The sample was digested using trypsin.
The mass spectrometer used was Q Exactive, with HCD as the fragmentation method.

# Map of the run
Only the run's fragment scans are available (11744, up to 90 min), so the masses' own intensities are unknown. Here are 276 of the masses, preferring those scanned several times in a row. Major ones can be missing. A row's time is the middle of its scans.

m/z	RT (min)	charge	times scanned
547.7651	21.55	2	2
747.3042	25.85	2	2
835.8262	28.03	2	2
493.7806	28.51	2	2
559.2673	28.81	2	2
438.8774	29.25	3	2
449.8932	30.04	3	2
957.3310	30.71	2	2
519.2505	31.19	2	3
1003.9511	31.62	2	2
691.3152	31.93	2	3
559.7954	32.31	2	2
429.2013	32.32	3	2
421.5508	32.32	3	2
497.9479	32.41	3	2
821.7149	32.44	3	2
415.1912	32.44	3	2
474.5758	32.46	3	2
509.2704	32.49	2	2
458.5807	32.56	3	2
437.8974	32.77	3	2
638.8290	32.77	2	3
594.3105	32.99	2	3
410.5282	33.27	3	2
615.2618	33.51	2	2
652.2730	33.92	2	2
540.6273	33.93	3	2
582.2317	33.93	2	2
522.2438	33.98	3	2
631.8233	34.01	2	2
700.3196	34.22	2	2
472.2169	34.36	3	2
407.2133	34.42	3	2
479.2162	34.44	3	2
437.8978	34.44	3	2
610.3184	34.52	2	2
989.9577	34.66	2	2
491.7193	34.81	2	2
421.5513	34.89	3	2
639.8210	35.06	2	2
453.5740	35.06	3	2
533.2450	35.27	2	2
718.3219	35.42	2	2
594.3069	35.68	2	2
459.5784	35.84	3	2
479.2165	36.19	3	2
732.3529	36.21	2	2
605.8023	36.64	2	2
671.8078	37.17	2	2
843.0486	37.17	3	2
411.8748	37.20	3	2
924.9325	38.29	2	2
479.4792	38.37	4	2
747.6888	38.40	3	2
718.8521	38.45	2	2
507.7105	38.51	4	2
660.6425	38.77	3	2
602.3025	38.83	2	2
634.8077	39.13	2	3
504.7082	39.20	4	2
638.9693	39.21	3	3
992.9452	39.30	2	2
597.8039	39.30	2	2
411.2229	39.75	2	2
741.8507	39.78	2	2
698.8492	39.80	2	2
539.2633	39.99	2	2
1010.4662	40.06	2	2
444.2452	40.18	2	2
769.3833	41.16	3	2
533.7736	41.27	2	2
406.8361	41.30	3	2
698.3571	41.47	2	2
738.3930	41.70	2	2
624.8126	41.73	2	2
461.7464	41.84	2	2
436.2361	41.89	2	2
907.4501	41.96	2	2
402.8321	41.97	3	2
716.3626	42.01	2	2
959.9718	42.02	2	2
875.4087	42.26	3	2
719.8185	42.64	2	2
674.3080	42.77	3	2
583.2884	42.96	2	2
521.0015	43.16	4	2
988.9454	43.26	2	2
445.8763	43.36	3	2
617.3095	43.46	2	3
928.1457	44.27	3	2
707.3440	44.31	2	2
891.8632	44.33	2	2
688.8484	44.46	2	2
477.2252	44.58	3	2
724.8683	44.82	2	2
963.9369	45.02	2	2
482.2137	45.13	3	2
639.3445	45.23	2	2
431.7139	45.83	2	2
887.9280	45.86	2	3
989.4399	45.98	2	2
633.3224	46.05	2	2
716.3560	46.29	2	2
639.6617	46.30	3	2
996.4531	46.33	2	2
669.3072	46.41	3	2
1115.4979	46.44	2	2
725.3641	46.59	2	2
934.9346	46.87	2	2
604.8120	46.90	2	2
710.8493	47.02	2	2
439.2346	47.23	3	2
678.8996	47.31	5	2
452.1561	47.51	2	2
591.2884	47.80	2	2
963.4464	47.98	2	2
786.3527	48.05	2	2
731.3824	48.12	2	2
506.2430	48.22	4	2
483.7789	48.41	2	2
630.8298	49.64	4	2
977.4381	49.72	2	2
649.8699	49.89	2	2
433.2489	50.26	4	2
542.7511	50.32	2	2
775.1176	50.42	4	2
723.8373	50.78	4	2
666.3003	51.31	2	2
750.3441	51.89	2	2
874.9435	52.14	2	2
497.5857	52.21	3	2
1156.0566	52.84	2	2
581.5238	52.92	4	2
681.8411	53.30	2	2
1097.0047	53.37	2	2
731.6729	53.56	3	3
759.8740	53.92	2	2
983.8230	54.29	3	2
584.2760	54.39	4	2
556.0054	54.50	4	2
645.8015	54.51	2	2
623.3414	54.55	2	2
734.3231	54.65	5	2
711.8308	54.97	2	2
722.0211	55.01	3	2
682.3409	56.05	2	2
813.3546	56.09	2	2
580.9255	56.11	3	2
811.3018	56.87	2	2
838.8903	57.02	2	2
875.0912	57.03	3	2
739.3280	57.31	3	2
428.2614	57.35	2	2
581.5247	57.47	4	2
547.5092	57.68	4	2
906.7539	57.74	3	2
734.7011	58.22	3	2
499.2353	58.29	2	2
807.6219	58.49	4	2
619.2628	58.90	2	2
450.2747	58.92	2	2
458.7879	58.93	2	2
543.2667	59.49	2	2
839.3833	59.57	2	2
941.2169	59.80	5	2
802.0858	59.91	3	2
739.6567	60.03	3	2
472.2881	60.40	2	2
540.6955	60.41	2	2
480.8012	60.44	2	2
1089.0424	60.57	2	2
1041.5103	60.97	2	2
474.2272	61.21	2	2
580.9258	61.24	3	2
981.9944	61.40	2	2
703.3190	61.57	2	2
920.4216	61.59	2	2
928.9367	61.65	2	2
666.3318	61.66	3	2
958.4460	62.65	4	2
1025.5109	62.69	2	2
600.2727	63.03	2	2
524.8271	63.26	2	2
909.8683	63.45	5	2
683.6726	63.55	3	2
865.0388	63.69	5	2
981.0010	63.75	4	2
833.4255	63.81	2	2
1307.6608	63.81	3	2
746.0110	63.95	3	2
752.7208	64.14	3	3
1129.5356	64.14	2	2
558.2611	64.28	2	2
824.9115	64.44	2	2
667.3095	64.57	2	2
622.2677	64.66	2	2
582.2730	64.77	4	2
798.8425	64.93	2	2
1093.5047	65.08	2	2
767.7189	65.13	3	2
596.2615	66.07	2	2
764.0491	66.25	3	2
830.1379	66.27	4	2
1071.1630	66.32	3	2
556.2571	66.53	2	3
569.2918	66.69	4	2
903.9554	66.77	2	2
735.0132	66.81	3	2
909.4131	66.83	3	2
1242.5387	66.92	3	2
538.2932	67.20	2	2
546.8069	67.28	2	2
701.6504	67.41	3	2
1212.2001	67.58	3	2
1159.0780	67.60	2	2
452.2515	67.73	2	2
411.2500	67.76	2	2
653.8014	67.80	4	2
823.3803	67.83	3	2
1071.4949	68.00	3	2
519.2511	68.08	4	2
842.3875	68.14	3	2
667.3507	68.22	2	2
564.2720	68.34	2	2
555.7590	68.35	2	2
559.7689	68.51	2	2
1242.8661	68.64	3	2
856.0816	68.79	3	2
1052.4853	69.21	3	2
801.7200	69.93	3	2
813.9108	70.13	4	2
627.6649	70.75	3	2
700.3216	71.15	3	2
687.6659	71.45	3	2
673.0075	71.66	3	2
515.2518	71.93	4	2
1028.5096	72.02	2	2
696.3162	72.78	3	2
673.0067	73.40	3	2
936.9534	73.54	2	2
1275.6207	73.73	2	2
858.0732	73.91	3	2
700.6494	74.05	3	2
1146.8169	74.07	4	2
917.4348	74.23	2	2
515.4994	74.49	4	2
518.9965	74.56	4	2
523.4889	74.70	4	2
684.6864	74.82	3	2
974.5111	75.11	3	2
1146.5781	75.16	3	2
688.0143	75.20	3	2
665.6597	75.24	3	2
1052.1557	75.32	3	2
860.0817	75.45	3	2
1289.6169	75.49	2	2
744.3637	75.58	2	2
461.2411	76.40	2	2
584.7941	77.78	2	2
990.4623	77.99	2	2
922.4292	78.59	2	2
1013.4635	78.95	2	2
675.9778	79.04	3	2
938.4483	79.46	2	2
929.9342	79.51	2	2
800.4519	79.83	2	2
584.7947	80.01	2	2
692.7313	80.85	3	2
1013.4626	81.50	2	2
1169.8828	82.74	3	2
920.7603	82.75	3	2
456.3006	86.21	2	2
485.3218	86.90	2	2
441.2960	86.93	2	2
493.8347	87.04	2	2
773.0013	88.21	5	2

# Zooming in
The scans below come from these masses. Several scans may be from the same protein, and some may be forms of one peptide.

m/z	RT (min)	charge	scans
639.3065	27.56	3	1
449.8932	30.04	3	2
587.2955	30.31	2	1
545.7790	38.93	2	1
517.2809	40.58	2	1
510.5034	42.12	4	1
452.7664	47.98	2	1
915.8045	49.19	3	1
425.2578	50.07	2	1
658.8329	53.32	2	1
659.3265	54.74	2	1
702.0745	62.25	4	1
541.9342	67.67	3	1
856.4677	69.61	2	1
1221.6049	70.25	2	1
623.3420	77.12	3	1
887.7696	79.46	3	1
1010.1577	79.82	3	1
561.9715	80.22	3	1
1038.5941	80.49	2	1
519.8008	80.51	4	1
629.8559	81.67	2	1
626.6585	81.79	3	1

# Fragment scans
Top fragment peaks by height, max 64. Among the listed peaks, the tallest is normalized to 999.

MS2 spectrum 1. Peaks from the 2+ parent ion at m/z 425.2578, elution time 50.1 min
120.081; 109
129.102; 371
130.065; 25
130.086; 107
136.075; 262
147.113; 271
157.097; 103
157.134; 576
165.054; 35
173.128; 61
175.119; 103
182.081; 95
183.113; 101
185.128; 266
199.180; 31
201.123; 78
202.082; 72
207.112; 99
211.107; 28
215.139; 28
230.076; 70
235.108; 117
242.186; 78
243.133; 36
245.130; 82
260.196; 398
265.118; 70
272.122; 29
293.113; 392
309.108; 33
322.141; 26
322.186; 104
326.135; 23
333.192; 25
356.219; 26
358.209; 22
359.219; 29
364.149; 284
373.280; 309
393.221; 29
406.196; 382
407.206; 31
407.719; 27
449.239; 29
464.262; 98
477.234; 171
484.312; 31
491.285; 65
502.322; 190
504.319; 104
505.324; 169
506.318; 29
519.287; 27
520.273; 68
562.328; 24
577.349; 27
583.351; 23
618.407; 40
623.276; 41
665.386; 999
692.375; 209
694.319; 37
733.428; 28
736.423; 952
Matched peaks: y1-H2O at 129.10, y1-NH3 at 130.09, immonium Y at 136.08, y1 at 147.11, a2 at 157.13, b2 at 185.13, int AY-CO at 207.11, int EI-CO at 215.14, int AY at 235.11, y2-H2O at 242.19, int EI at 243.13, y2 at 260.20, int YE-CO at 265.12, int YE at 293.11, y5²⁺ at 333.19, int EIL at 356.22, int AYE at 364.15, y3 at 373.28, int YEI at 406.20, a4 at 449.24, b4 at 477.23, y4-H2O at 484.31, y4 at 502.32, y5 at 665.39, y6 at 736.42
Proposed peptides: {"LAYEILK": 0.99}

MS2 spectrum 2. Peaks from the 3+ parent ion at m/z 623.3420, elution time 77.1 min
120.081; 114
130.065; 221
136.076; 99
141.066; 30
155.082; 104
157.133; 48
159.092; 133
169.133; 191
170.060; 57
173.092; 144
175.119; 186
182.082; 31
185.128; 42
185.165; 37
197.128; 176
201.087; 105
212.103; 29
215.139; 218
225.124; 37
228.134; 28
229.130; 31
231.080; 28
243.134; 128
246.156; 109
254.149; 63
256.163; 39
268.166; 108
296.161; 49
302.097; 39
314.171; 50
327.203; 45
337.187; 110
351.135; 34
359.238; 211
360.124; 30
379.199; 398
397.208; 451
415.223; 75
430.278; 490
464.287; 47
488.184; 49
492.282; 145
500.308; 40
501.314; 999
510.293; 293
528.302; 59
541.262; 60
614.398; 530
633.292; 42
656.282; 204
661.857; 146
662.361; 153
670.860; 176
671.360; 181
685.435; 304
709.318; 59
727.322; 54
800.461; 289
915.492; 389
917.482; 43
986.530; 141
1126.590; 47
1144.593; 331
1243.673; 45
Matched peaks: int AT-H2O at 155.08, int LA-CO at 157.13, int PV-CO at 169.13, int AT at 173.09, y1 at 175.12, int LA at 185.13, int PV at 197.13, a2 at 215.14, b2-H2O at 225.12, y2-NH3 at 229.13, b2 at 243.13, y2 at 246.16, int PVG at 254.15, int ALA at 256.16, b3-H2O at 296.16, int ADD at 302.10, b3 at 314.17, int ALAA at 327.20, y3 at 359.24, b4-H2O at 397.21, b4 at 415.22, y4 at 430.28, a5 at 500.31, y5 at 501.31, b5-H2O at 510.29, b5 at 528.30, int PVGTAD at 541.26, y6 at 614.40, y14-H2O²⁺ at 661.86, y14-H2O²⁺ M+1 at 662.36, y14²⁺ at 670.86, y14²⁺ M+1 at 671.36, y7 at 685.44, y8 at 800.46, y9 at 915.49, y10 at 986.53, y12-H2O at 1126.59, y12 at 1144.59, y13 at 1243.67
Proposed peptides: {"ELATIPVGTADDALAAIAR": 0.99}

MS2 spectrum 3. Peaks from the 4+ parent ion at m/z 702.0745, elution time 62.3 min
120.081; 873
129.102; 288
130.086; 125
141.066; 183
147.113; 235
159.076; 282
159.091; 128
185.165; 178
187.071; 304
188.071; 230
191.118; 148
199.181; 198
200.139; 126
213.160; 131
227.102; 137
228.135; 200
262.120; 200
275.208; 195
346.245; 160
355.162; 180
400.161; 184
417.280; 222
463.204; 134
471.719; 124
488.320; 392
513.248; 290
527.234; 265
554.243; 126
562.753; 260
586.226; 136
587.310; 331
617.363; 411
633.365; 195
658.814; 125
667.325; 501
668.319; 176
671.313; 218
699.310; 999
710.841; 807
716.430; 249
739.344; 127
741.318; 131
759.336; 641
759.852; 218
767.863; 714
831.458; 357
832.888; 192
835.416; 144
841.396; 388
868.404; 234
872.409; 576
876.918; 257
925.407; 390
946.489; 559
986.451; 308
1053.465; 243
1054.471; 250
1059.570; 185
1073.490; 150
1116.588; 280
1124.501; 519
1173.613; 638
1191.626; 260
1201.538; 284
Matched peaks: immonium F at 120.08, y1-H2O at 129.10, y1-NH3 at 130.09, y1 at 147.11, a2 at 159.08, b2 at 187.07, int AK at 200.14, int PE at 227.10, int GGL at 228.14, int FN at 262.12, y2 at 275.21, y3 at 346.25, int PEQ at 355.16, int FDH at 400.16, y4 at 417.28, b8²⁺ at 463.20, y5 at 488.32, int FDHL at 513.25, b9²⁺ at 527.23, b10-NH3²⁺ at 554.24, b10²⁺ at 562.75, b5 at 586.23, y12²⁺ at 587.31, y6 at 617.36, y13-NH3²⁺ at 658.81, y13²⁺ at 667.33, a6 at 671.31, b6 at 699.31, y14²⁺ at 710.84, y7 at 716.43, y15²⁺ at 767.86, y8 at 831.46, y16-NH3²⁺ at 832.89, y16²⁺ at 841.40, y17-NH3²⁺ at 868.40, y17²⁺ at 876.92, b8 at 925.41, y9 at 946.49, b9 at 1053.47, b9 M+1 at 1054.47, y10 at 1059.57, y11 at 1116.59, b10 at 1124.50, y12 at 1173.61
Proposed peptides: {"GEFDHLPEQAFNSC[Carbamidomethyl]GGLDDVEAAAKK": 0.99}

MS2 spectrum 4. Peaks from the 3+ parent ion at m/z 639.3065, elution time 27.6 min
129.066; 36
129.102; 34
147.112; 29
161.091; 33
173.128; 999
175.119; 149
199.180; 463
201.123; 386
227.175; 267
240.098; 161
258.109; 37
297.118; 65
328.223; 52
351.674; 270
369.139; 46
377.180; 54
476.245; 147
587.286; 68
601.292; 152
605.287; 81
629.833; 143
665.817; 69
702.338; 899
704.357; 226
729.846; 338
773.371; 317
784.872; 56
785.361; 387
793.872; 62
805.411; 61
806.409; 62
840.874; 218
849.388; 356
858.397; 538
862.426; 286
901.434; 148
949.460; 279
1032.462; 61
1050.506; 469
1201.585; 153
Matched peaks: int GA at 129.07, a2 at 173.13, y1 at 175.12, b2 at 201.12, int EQ-H2O at 240.10, int EQ at 258.11, y6²⁺ at 351.67, y3 at 377.18, y4 at 476.25, y11²⁺ at 601.29, y5 at 605.29, y12²⁺ at 665.82, y6 at 702.34, y14²⁺ at 729.85, y7 at 773.37, y15-H2O²⁺ at 784.87, y15-NH3²⁺ at 785.36, y15²⁺ at 793.87, y16-H2O²⁺ at 849.39, y16²⁺ at 858.40, y8 at 901.43, y11 at 1201.59
Proposed peptides: {"SIEQGAEGDKQAPEVSDR": 0.99}

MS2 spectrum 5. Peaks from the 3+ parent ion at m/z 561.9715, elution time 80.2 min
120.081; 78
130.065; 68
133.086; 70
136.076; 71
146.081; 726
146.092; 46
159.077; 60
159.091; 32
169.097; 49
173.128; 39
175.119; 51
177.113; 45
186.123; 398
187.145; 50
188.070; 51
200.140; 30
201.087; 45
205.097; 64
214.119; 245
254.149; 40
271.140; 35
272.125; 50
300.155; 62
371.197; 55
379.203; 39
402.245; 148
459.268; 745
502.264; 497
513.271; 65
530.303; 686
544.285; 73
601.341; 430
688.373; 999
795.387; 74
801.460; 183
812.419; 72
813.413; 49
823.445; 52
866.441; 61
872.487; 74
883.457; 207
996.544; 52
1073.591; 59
Matched peaks: int SA at 159.08, y1 at 175.12, a2 at 186.12, int AE at 201.09, b2 at 214.12, b3 at 271.14, int AEA at 272.13, int GEI at 300.16, y4 at 402.25, y5 at 459.27, b5 at 513.27, y6 at 530.30, y7 at 601.34, y8 at 688.37, b8-NH3 at 795.39, y9 at 801.46, b8 at 812.42, y10 at 872.49, b9 at 883.46, b10 at 996.54
Proposed peptides: {"NVGEIVAEAISAAGGVAR": 0.99}

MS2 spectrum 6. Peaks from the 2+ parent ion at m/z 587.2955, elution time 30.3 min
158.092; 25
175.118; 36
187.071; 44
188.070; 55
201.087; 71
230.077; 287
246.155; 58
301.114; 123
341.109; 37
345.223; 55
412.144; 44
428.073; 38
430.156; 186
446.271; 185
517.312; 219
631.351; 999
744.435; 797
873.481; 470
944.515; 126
Matched peaks: y1-NH3 at 158.09, y1 at 175.12, int DA at 187.07, int AE at 201.09, b3 at 230.08, y2 at 246.16, b4 at 301.11, y3 at 345.22, b5-H2O at 412.14, b5 at 430.16, y4 at 446.27, y5 at 517.31, y6 at 631.35, y7 at 744.44, y8 at 873.48, y9 at 944.52
Proposed peptides: {"GGDAEINATVAR": 0.99}

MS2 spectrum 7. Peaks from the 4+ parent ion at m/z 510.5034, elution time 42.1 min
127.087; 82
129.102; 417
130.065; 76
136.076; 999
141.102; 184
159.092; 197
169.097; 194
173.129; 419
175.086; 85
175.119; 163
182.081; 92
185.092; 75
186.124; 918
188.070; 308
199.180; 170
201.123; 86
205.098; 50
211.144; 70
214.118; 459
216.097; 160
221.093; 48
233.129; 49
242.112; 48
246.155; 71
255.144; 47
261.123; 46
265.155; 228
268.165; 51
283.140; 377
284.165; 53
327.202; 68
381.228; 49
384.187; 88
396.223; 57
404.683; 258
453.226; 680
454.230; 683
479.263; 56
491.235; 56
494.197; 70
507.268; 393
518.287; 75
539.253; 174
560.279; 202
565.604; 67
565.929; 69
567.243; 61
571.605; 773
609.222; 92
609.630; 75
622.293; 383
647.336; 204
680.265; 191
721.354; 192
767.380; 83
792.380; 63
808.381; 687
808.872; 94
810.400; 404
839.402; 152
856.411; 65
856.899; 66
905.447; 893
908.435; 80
Matched peaks: y1 at 175.12, int PS at 185.09, a2 at 186.12, int LP at 211.14, b2 at 214.12, int PGS at 242.11, y2 at 246.16, int LPG at 268.17, b3 at 327.20, y8²⁺ at 453.23, y13³⁺ at 491.24, int PGSHD at 494.20, y4 at 507.27, y15³⁺ at 539.25, y16³⁺ at 571.61, int PGSHDD at 609.22, y5 at 622.29, y6 at 721.35, y16²⁺ at 856.90, y8 at 905.45
Proposed peptides: {"NVLPGSHDDAKPSVDFNAR": 0.99}

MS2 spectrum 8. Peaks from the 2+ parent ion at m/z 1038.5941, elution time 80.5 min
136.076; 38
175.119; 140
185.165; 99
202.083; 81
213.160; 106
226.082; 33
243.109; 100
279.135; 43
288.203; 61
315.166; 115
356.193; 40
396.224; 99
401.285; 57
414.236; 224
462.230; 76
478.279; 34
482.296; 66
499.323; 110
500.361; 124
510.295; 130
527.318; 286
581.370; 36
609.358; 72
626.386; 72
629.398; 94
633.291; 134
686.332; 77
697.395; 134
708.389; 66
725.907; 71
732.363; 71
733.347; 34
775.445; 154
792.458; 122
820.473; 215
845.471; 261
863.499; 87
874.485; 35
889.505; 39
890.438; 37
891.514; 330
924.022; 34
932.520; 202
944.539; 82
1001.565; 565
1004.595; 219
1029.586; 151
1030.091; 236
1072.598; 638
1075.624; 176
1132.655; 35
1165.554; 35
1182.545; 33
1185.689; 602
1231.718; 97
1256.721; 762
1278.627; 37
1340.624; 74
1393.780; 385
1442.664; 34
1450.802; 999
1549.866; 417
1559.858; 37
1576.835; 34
Matched peaks: y1 at 175.12, a2 at 185.17, int SN at 202.08, b2 at 213.16, y2 at 288.20, int SNI at 315.17, b4-H2O at 396.22, y3 at 401.29, b4 at 414.24, a5 at 499.32, y4 at 500.36, b5-NH3 at 510.30, b5 at 527.32, b6-NH3 at 609.36, b6 at 626.39, y5 at 629.40, y13²⁺ at 697.40, y14²⁺ at 725.91, y15²⁺ at 775.45, b8 at 820.47, y7 at 845.47, b9-NH3 at 874.49, b9 at 891.51, y18²⁺ at 932.52, y8 at 944.54, y9 at 1001.57, b10 at 1004.60, precursor-H2O²⁺ at 1029.59, precursor-NH3²⁺ at 1030.09, y10 at 1072.60, b11 at 1075.62, b12 at 1132.66, y11 at 1185.69, b13 at 1231.72, y12 at 1256.72, y13 at 1393.78, y14 at 1450.80, y15 at 1549.87, b16 at 1576.84
Proposed peptides: {"LVSNIVGHALAGVSEEVLLR": 0.99}

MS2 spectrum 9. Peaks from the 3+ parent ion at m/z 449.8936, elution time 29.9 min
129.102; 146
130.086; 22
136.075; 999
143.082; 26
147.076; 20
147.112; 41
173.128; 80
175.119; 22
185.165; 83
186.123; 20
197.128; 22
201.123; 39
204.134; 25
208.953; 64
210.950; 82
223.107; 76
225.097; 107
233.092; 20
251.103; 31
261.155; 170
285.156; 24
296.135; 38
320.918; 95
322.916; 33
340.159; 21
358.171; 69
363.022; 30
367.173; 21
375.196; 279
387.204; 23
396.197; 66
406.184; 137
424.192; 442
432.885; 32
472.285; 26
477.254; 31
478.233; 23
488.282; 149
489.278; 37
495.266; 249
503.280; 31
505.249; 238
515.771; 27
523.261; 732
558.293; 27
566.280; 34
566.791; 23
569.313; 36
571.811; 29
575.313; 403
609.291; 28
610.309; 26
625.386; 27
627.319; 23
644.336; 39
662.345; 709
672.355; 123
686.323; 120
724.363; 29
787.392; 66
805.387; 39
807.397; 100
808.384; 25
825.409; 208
Matched peaks: y1-H2O at 129.10, y1-NH3 at 130.09, immonium Y at 136.08, int AA at 143.08, y1 at 147.11, int SI-CO at 173.13, y2-H2O at 186.12, int SI at 201.12, y2 at 204.13, int YS-CO at 223.11, b2 at 225.10, int YS-H2O at 233.09, int YS at 251.10, y3 at 261.16, int ING at 285.16, b3 at 296.14, y4-NH3 at 358.17, b4 at 367.17, y4 at 375.20, a5 at 396.20, b5-H2O at 406.18, b5 at 424.19, b10-H2O²⁺ at 478.23, y5 at 488.28, a6 at 495.27, b6-H2O at 505.25, b6 at 523.26, y6 at 575.31, y7-H2O at 644.34, y7 at 662.35, b7 at 686.32, y8-H2O at 807.40, y8-NH3 at 808.38, y8 at 825.41
Proposed peptides: {"HSAAGVYSSINGGK": 0.99}

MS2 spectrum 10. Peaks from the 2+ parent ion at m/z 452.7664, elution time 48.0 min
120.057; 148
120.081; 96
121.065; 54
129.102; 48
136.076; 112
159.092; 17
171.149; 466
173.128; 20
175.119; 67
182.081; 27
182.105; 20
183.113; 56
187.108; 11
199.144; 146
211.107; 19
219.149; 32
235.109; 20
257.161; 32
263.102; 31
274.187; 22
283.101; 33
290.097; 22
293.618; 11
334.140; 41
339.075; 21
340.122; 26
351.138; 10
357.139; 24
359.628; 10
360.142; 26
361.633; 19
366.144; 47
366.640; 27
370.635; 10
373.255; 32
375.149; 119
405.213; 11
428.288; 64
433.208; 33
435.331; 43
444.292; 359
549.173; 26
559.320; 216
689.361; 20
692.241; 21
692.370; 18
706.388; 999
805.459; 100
Matched peaks: immonium F at 120.08, a2 at 171.15, y1 at 175.12, b2 at 199.14, int FD-CO at 235.11, y2-NH3 at 257.16, int FD at 263.10, y2 at 274.19, int FDA at 334.14, y3 at 373.26, int VFDA at 433.21, y4 at 444.29, y5 at 559.32, y6-NH3 at 689.36, y6 at 706.39, y7 at 805.46
Proposed peptides: {"VVFDAVVR": 0.99}

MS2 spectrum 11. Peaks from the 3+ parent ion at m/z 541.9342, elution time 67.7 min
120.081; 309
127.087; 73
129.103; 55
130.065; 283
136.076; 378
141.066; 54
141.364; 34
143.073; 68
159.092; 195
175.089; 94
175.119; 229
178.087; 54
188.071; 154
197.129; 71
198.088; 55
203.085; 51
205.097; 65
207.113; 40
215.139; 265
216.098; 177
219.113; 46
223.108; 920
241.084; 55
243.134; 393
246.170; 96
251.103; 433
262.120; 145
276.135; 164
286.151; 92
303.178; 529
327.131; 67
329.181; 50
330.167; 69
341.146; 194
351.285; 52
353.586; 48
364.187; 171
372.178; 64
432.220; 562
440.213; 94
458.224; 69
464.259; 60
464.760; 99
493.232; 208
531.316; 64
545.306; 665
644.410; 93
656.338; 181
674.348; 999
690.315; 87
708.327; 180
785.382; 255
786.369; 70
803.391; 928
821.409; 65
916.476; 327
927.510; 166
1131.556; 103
Matched peaks: immonium Y at 136.08, y1 at 175.12, int SQ-H2O at 198.09, int LE-CO at 215.14, int SQ at 216.10, a2 at 223.11, int LE at 243.13, b2 at 251.10, y2-NH3 at 286.15, y2 at 303.18, int SQL at 329.18, int LES at 330.17, b3 at 364.19, int LEE at 372.18, y3 at 432.22, int LESQ at 458.22, b4 at 493.23, y4 at 545.31, y5-H2O at 656.34, y5 at 674.35, b6-H2O at 690.32, b6 at 708.33, y6-H2O at 785.38, y6-NH3 at 786.37, y6 at 803.39, b7 at 821.41, y7 at 916.48, y9 at 1131.56
Proposed peptides: {"SYLESQLEELEQR": 0.99}

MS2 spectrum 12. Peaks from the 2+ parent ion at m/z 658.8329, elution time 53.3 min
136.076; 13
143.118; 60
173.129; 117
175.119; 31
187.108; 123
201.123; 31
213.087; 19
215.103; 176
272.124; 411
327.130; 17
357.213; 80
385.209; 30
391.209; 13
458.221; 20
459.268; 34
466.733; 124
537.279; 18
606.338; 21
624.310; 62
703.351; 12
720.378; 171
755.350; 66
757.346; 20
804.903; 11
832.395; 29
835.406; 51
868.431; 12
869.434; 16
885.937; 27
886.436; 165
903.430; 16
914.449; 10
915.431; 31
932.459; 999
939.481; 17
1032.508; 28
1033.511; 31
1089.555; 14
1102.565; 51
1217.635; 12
Matched peaks: y1 at 175.12, a2 at 187.11, int PD at 213.09, b2 at 215.10, b3 at 272.12, int PDN at 327.13, a4 at 357.21, b4 at 385.21, y8-NH3²⁺ at 458.22, y4 at 459.27, y8²⁺ at 466.73, y5 at 606.34, y6-NH3 at 703.35, y6 at 720.38, y7 at 835.41, y8-H2O at 914.45, y8 at 932.46, y10 at 1102.57
Proposed peptides: {"DVGIPDNFGQVR": 0.99}
Likely also present: TVYARPGTADAIMSFQSR (3+), giving b2 at 201.12, y4 at 537.28, y5 at 624.31, y6 at 755.35, y7 at 868.43, b10 at 1032.51

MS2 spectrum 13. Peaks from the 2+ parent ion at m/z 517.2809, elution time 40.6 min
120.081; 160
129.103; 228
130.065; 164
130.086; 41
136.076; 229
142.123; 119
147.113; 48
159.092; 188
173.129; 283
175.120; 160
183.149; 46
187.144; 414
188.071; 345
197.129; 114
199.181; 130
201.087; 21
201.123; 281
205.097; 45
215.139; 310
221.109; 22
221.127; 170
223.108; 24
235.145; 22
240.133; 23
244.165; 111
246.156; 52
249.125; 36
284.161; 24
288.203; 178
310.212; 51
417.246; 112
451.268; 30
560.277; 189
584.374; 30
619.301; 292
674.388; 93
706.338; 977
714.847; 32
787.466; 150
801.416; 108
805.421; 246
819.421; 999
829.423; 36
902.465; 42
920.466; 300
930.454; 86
Matched peaks: int IS-CO at 173.13, y1 at 175.12, a2 at 187.14, b2-H2O at 197.13, int IS at 201.12, b2 at 215.14, y2 at 288.20, b3-H2O at 310.21, y3 at 417.25, y5 at 619.30, y6 at 706.34, y7-H2O at 801.42, y7 at 819.42, y8-H2O at 902.47, y8 at 920.47
Proposed peptides: {"LTISSDEIR": 0.99}

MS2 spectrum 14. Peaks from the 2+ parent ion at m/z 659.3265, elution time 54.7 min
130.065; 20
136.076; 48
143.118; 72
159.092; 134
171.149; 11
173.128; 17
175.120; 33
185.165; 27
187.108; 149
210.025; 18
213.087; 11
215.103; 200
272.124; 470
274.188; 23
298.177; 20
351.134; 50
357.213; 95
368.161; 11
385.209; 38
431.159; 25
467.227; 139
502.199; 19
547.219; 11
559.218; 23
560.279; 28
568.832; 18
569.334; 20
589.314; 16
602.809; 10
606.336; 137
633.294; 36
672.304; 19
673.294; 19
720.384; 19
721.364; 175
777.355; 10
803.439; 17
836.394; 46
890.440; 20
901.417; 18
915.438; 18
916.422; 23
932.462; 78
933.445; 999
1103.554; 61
Against scan 12, the neutral mass is about 0.99 Da heavier. Shared peaks include that scan's b2, b3, b4, y1 and y5. Shifted by that mass, divided by the ion's charge: scan 12's y6 to 721.36, y7 to 836.39, y8 to 933.45, y8²⁺ to 467.23, y10 to 1103.55.
Matched peaks: y1 at 175.12, a2 at 187.11, int PD at 213.09, b2 at 215.10, b3 at 272.12, y2 at 274.19, a4 at 357.21, b4 at 385.21, y8²⁺ at 467.23, y5-NH3 at 589.31, y5 at 606.34, y6 at 721.36, y7 at 836.39, y8-H2O at 915.44, y8 at 933.45, y10 at 1103.55
Proposed peptides: {"DVGIPDN[Deamidated]FGQVR": 0.99}

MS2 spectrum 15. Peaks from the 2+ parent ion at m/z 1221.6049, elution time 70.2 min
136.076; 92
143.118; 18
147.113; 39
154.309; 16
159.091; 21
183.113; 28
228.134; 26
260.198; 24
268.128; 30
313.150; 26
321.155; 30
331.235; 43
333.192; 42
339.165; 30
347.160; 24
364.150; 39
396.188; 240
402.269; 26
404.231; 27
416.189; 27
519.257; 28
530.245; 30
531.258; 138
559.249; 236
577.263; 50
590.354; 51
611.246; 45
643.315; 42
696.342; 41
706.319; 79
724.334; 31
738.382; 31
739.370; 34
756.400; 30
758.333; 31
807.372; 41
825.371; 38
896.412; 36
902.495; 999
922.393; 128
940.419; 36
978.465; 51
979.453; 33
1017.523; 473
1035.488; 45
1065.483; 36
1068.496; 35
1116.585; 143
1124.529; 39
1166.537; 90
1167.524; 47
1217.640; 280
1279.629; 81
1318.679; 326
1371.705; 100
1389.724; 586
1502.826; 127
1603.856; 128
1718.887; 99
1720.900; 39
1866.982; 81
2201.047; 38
Matched peaks: immonium Y at 136.08, y1 at 147.11, int VGA at 228.13, y2 at 260.20, b3-H2O at 268.13, int PNT at 313.15, y3 at 331.24, b4-H2O at 339.17, int FDT at 364.15, b5-H2O at 396.19, y4 at 402.27, b6-H2O at 559.25, b6 at 577.26, y6 at 590.35, a7 at 696.34, b7-H2O at 706.32, b7 at 724.33, y9 at 902.50, b9-H2O at 922.39, b9 at 940.42, y10 at 1017.52, b10-H2O at 1035.49, y11 at 1116.59, b11 at 1124.53, y12 at 1217.64, y13 at 1318.68, y14-H2O at 1371.71, y14 at 1389.72, y15 at 1502.83, y16 at 1603.86, y17 at 1718.89
Proposed peptides: {"EVGAGYFDTIATTVDPNTSTAALK": 0.99}

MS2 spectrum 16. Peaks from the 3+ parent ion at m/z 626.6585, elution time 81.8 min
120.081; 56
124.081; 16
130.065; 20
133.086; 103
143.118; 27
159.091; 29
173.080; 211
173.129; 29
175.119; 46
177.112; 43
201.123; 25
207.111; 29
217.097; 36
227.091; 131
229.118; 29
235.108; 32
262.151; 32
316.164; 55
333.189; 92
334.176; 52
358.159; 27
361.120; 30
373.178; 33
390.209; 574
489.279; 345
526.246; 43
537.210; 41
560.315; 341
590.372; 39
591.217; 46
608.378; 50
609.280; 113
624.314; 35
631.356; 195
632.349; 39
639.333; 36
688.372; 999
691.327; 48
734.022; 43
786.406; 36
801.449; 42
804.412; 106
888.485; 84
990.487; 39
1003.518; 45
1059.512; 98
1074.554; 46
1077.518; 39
Matched peaks: immonium F at 120.08, int SL-CO at 173.13, y1 at 175.12, int SL at 201.12, a2 at 207.11, b2-H2O at 217.10, int VE at 229.12, b2 at 235.11, y2 at 262.15, b3-H2O at 316.16, y3 at 333.19, b3 at 334.18, int VEE at 358.16, y4-NH3 at 373.18, y4 at 390.21, y5 at 489.28, y6 at 560.32, y7 at 631.36, y8 at 688.37, b6 at 691.33, b7-H2O at 786.41, y9 at 801.45, b7 at 804.41, y10 at 888.49, b9 at 990.49, y11 at 1003.52, b10-H2O at 1059.51, y12 at 1074.55, b10 at 1077.52
Proposed peptides: {"FSVVEELADSLGAAVGASR": 0.99}

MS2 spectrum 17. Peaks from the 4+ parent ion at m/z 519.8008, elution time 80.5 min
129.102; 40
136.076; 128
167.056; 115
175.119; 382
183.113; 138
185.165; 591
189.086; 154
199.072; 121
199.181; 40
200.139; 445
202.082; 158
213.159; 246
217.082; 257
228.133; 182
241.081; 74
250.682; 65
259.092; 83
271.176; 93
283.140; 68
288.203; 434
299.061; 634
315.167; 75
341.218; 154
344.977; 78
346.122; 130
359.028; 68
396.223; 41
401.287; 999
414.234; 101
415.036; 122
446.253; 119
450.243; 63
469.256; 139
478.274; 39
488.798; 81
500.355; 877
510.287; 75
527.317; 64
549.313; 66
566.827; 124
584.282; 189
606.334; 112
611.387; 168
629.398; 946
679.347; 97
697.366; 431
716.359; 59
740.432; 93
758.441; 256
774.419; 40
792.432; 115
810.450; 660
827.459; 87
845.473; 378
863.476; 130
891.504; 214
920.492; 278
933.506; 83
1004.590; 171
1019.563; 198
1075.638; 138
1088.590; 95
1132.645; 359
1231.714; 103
The same neutral mass as scan 8, in a different charge state and at about the same time. Recurring here: scan 8's b12, b13, y1, y2, y3, y4, y5 and y7.
Matched peaks: y1 at 175.12, a2 at 185.17, int SE-CO at 189.09, int SE-H2O at 199.07, int NI-CO at 200.14, int SN at 202.08, b2 at 213.16, int SE at 217.08, int NI at 228.13, int EE-H2O at 241.08, y4²⁺ at 250.68, int EE at 259.09, y2-NH3 at 271.18, y2 at 288.20, int SNI at 315.17, int LAGV at 341.22, int SEE at 346.12, b4-H2O at 396.22, y3 at 401.29, b4 at 414.23, b9²⁺ at 446.25, y4 at 500.36, b5-NH3 at 510.29, b5 at 527.32, b12²⁺ at 566.83, y5-H2O at 611.39, y5 at 629.40, y6-H2O at 740.43, y6 at 758.44, y7-H2O at 827.46, y7 at 845.47, b9 at 891.50, b10 at 1004.59, b12 at 1132.65, b13 at 1231.71
Proposed peptides: {"LVSNIVGHALAGVSEEVLLR": 0.99}

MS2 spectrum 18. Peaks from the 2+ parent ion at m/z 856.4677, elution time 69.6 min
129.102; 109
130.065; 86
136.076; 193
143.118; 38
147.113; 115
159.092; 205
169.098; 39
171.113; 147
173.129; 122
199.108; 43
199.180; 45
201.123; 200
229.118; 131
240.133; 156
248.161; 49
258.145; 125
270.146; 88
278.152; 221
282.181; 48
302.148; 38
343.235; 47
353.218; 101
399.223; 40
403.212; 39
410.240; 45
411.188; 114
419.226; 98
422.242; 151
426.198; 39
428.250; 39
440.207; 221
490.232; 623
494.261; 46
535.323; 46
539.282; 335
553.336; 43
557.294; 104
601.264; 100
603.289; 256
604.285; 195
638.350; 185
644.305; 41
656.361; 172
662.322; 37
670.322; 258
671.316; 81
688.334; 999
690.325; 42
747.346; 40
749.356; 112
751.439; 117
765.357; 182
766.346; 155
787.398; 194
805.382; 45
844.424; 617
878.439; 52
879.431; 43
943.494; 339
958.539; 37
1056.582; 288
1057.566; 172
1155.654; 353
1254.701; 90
Matched peaks: y1-H2O at 129.10, y1 at 147.11, int PT-CO at 171.11, int PT at 199.11, a2 at 201.12, b2 at 229.12, int GTV-H2O at 240.13, int GTV at 258.15, y2 at 278.15, int VGVP at 353.22, int PTPD at 411.19, y4 at 490.23, b6-H2O at 539.28, b6 at 557.29, b7-H2O at 638.35, b7 at 656.36, y6-H2O at 670.32, y6-NH3 at 671.32, y6 at 688.33, b8-H2O at 751.44, y7 at 787.40, y8 at 844.42, y9 at 943.49, y10 at 1056.58, y11 at 1155.65, y12 at 1254.70
Proposed peptides: {"DLAGTVVLVGVPTPDMK": 0.99}

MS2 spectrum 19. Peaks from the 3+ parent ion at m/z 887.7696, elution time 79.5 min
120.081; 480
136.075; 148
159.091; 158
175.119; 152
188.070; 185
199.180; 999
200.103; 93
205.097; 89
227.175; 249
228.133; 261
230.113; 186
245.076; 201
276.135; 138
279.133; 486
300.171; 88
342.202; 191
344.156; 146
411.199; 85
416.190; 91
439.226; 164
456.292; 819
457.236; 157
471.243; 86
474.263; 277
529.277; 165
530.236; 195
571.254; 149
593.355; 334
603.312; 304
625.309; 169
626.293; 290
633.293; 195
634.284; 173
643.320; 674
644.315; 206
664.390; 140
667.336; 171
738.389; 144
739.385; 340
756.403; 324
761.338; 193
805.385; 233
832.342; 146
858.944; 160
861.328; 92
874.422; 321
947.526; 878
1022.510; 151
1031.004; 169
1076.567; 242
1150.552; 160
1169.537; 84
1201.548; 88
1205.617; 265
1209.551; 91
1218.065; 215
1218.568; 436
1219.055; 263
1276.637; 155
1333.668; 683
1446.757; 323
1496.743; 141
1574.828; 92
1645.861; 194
Matched peaks: immonium W at 159.09, y1 at 175.12, a2 at 199.18, int AQ at 200.10, b2 at 227.18, int DE at 245.08, b3 at 342.20, y4 at 456.29, b4 at 471.24, y8²⁺ at 474.26, y5 at 593.36, y10²⁺ at 603.31, y6 at 664.39, y12²⁺ at 667.34, b7 at 832.34, y16²⁺ at 858.94, y8 at 947.53, y9 at 1076.57, y10 at 1205.62, y22-NH3²⁺ at 1209.55, y22²⁺ at 1218.07, y22²⁺ M+1 at 1218.57, y11 at 1276.64, y12 at 1333.67, y13 at 1446.76, y14 at 1574.83, y15 at 1645.86
Proposed peptides: {"LIDEMDDLAAQIGAEEPWAHPLAR": 0.99}

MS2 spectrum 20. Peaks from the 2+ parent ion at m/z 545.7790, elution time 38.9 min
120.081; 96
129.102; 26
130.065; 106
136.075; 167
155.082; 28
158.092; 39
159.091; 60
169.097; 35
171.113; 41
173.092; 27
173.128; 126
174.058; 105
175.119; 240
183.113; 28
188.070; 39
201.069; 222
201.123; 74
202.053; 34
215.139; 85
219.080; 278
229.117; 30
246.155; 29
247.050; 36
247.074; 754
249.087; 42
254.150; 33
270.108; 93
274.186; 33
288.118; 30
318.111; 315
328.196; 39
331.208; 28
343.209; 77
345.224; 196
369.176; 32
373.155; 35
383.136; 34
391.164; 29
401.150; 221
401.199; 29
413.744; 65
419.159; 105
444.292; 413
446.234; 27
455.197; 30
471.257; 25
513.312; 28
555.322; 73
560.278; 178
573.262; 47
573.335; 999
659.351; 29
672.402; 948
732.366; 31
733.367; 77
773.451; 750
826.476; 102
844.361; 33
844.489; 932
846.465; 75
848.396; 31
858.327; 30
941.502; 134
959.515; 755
Matched peaks: int AT-H2O at 155.08, y1-NH3 at 158.09, int VA at 171.11, int AT at 173.09, int TV-CO at 173.13, y1 at 175.12, int TV-H2O at 183.11, int TV at 201.12, a2 at 219.08, int VE at 229.12, b2 at 247.07, int DAT-H2O at 270.11, y2 at 274.19, int DAT at 288.12, b3 at 318.11, y3-NH3 at 328.20, y3 at 345.22, a4 at 391.16, b4-H2O at 401.15, y8-H2O²⁺ at 413.74, b4 at 419.16, y4 at 444.29, y9-H2O²⁺ at 471.26, y5-H2O at 555.32, y5 at 573.34, y6 at 672.40, y7 at 773.45, y8-H2O at 826.48, y8 at 844.49, y9-H2O at 941.50, y9 at 959.52
Proposed peptides: {"MDATVEVAVR": 0.99}

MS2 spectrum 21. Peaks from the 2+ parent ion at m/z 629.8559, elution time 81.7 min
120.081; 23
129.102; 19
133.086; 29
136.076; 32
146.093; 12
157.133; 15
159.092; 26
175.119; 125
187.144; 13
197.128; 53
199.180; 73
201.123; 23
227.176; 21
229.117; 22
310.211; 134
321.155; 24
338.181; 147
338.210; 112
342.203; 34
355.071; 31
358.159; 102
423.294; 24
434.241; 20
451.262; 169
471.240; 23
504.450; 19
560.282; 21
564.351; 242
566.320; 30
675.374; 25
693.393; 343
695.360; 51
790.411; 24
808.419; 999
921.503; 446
Matched peaks: immonium Y at 136.08, y1 at 175.12, a2 at 197.13, int LI-CO at 199.18, int ID-CO at 201.12, int LI at 227.18, int ID at 229.12, a3 at 310.21, y2-NH3 at 321.16, y2 at 338.18, b3 at 338.21, int IID at 342.20, int IDE at 358.16, y3-NH3 at 434.24, y3 at 451.26, y4 at 564.35, b5 at 566.32, y5 at 693.39, b6 at 695.36, y6-H2O at 790.41, y6 at 808.42, y7 at 921.50
Proposed peptides: {"[Gln->pyro-Glu]-QLIIDELLYR": 0.99}

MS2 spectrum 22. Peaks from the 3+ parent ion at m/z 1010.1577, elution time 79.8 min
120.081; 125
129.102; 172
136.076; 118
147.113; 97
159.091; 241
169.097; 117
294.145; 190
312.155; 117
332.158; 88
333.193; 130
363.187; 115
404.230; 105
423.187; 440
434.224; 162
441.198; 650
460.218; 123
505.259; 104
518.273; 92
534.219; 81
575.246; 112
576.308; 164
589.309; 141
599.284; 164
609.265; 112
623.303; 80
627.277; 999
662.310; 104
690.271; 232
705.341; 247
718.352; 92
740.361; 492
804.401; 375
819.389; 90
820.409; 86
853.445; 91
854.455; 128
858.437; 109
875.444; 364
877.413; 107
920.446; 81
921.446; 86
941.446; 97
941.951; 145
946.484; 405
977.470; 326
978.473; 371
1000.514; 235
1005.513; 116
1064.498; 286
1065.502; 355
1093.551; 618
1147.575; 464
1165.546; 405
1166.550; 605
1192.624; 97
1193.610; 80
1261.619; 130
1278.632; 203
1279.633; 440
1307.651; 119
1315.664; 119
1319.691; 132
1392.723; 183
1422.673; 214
Matched peaks: immonium F at 120.08, y1-H2O at 129.10, immonium Y at 136.08, y1 at 147.11, int PAY at 332.16, y3 at 363.19, y4 at 434.22, int PAYQ at 460.22, y5 at 505.26, int PTGDY at 534.22, int PAYQD at 575.25, int PAYQDD at 690.27, y7 at 705.34, y9 at 875.44, y18²⁺ at 941.45, y18²⁺ M+1 at 941.95, y10 at 946.48, b10 at 1000.51, y11 at 1093.55, b11 at 1147.58, y12 at 1192.62, y13 at 1307.65, b13 at 1315.66, y14 at 1422.67
Proposed peptides: {"AAKPTGDYPVFPAYQDDVFAAVEAAASEK": 0.99}

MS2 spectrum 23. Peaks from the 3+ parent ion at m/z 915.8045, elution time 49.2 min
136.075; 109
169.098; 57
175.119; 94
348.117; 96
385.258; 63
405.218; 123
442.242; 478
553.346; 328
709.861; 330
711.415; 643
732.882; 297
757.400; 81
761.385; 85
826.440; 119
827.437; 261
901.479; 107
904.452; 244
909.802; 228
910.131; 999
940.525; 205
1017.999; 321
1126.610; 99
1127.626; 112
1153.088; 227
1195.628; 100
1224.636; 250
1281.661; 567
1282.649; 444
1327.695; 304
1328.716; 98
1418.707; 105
Matched peaks: int PA at 169.10, y1 at 175.12, y3 at 385.26, b9-H2O²⁺ at 405.22, b4 at 442.24, y5 at 553.35, y14²⁺ at 709.86, y7 at 711.42, b15²⁺ at 732.88, b16²⁺ at 761.39, y8 at 826.44, b9 at 827.44, precursor-H2O³⁺ at 909.80, precursor-NH3³⁺ at 910.13, b10 at 940.53, b21²⁺ at 1018.00, b12 at 1126.61, b13-H2O at 1195.63, y12 at 1224.64, y13 at 1281.66, b14 at 1327.70, y14 at 1418.71
Proposed peptides: {"RAVDAGVSAISVSNHGGNNLDGTPAPIR": 0.90}

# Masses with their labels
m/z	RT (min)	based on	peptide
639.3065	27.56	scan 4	SIEQGAEGDKQAPEVSDR
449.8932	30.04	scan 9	HSAAGVYSSINGGK
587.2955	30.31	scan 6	GGDAEINATVAR
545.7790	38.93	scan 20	MDATVEVAVR
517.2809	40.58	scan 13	LTISSDEIR
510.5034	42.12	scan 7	NVLPGSHDDAKPSVDFNAR
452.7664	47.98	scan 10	VVFDAVVR
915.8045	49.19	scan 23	RAVDAGVSAISVSNHGGNNLDGTPAPIR
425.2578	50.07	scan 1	LAYEILK
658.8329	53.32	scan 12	DVGIPDNFGQVR
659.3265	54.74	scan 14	DVGIPDN[Deamidated]FGQVR
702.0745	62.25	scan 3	GEFDHLPEQAFNSC[Carbamidomethyl]GGLDDVEAAAKK
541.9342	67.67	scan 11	SYLESQLEELEQR
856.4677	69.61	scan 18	DLAGTVVLVGVPTPDMK
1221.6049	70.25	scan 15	EVGAGYFDTIATTVDPNTSTAALK
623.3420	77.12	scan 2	ELATIPVGTADDALAAIAR
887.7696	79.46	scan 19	LIDEMDDLAAQIGAEEPWAHPLAR
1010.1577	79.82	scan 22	AAKPTGDYPVFPAYQDDVFAAVEAAASEK
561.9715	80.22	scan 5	NVGEIVAEAISAAGGVAR
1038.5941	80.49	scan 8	LVSNIVGHALAGVSEEVLLR
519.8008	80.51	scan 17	LVSNIVGHALAGVSEEVLLR
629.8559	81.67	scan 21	[Gln->pyro-Glu]-QLIIDELLYR
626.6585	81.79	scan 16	FSVVEELADSLGAAVGASR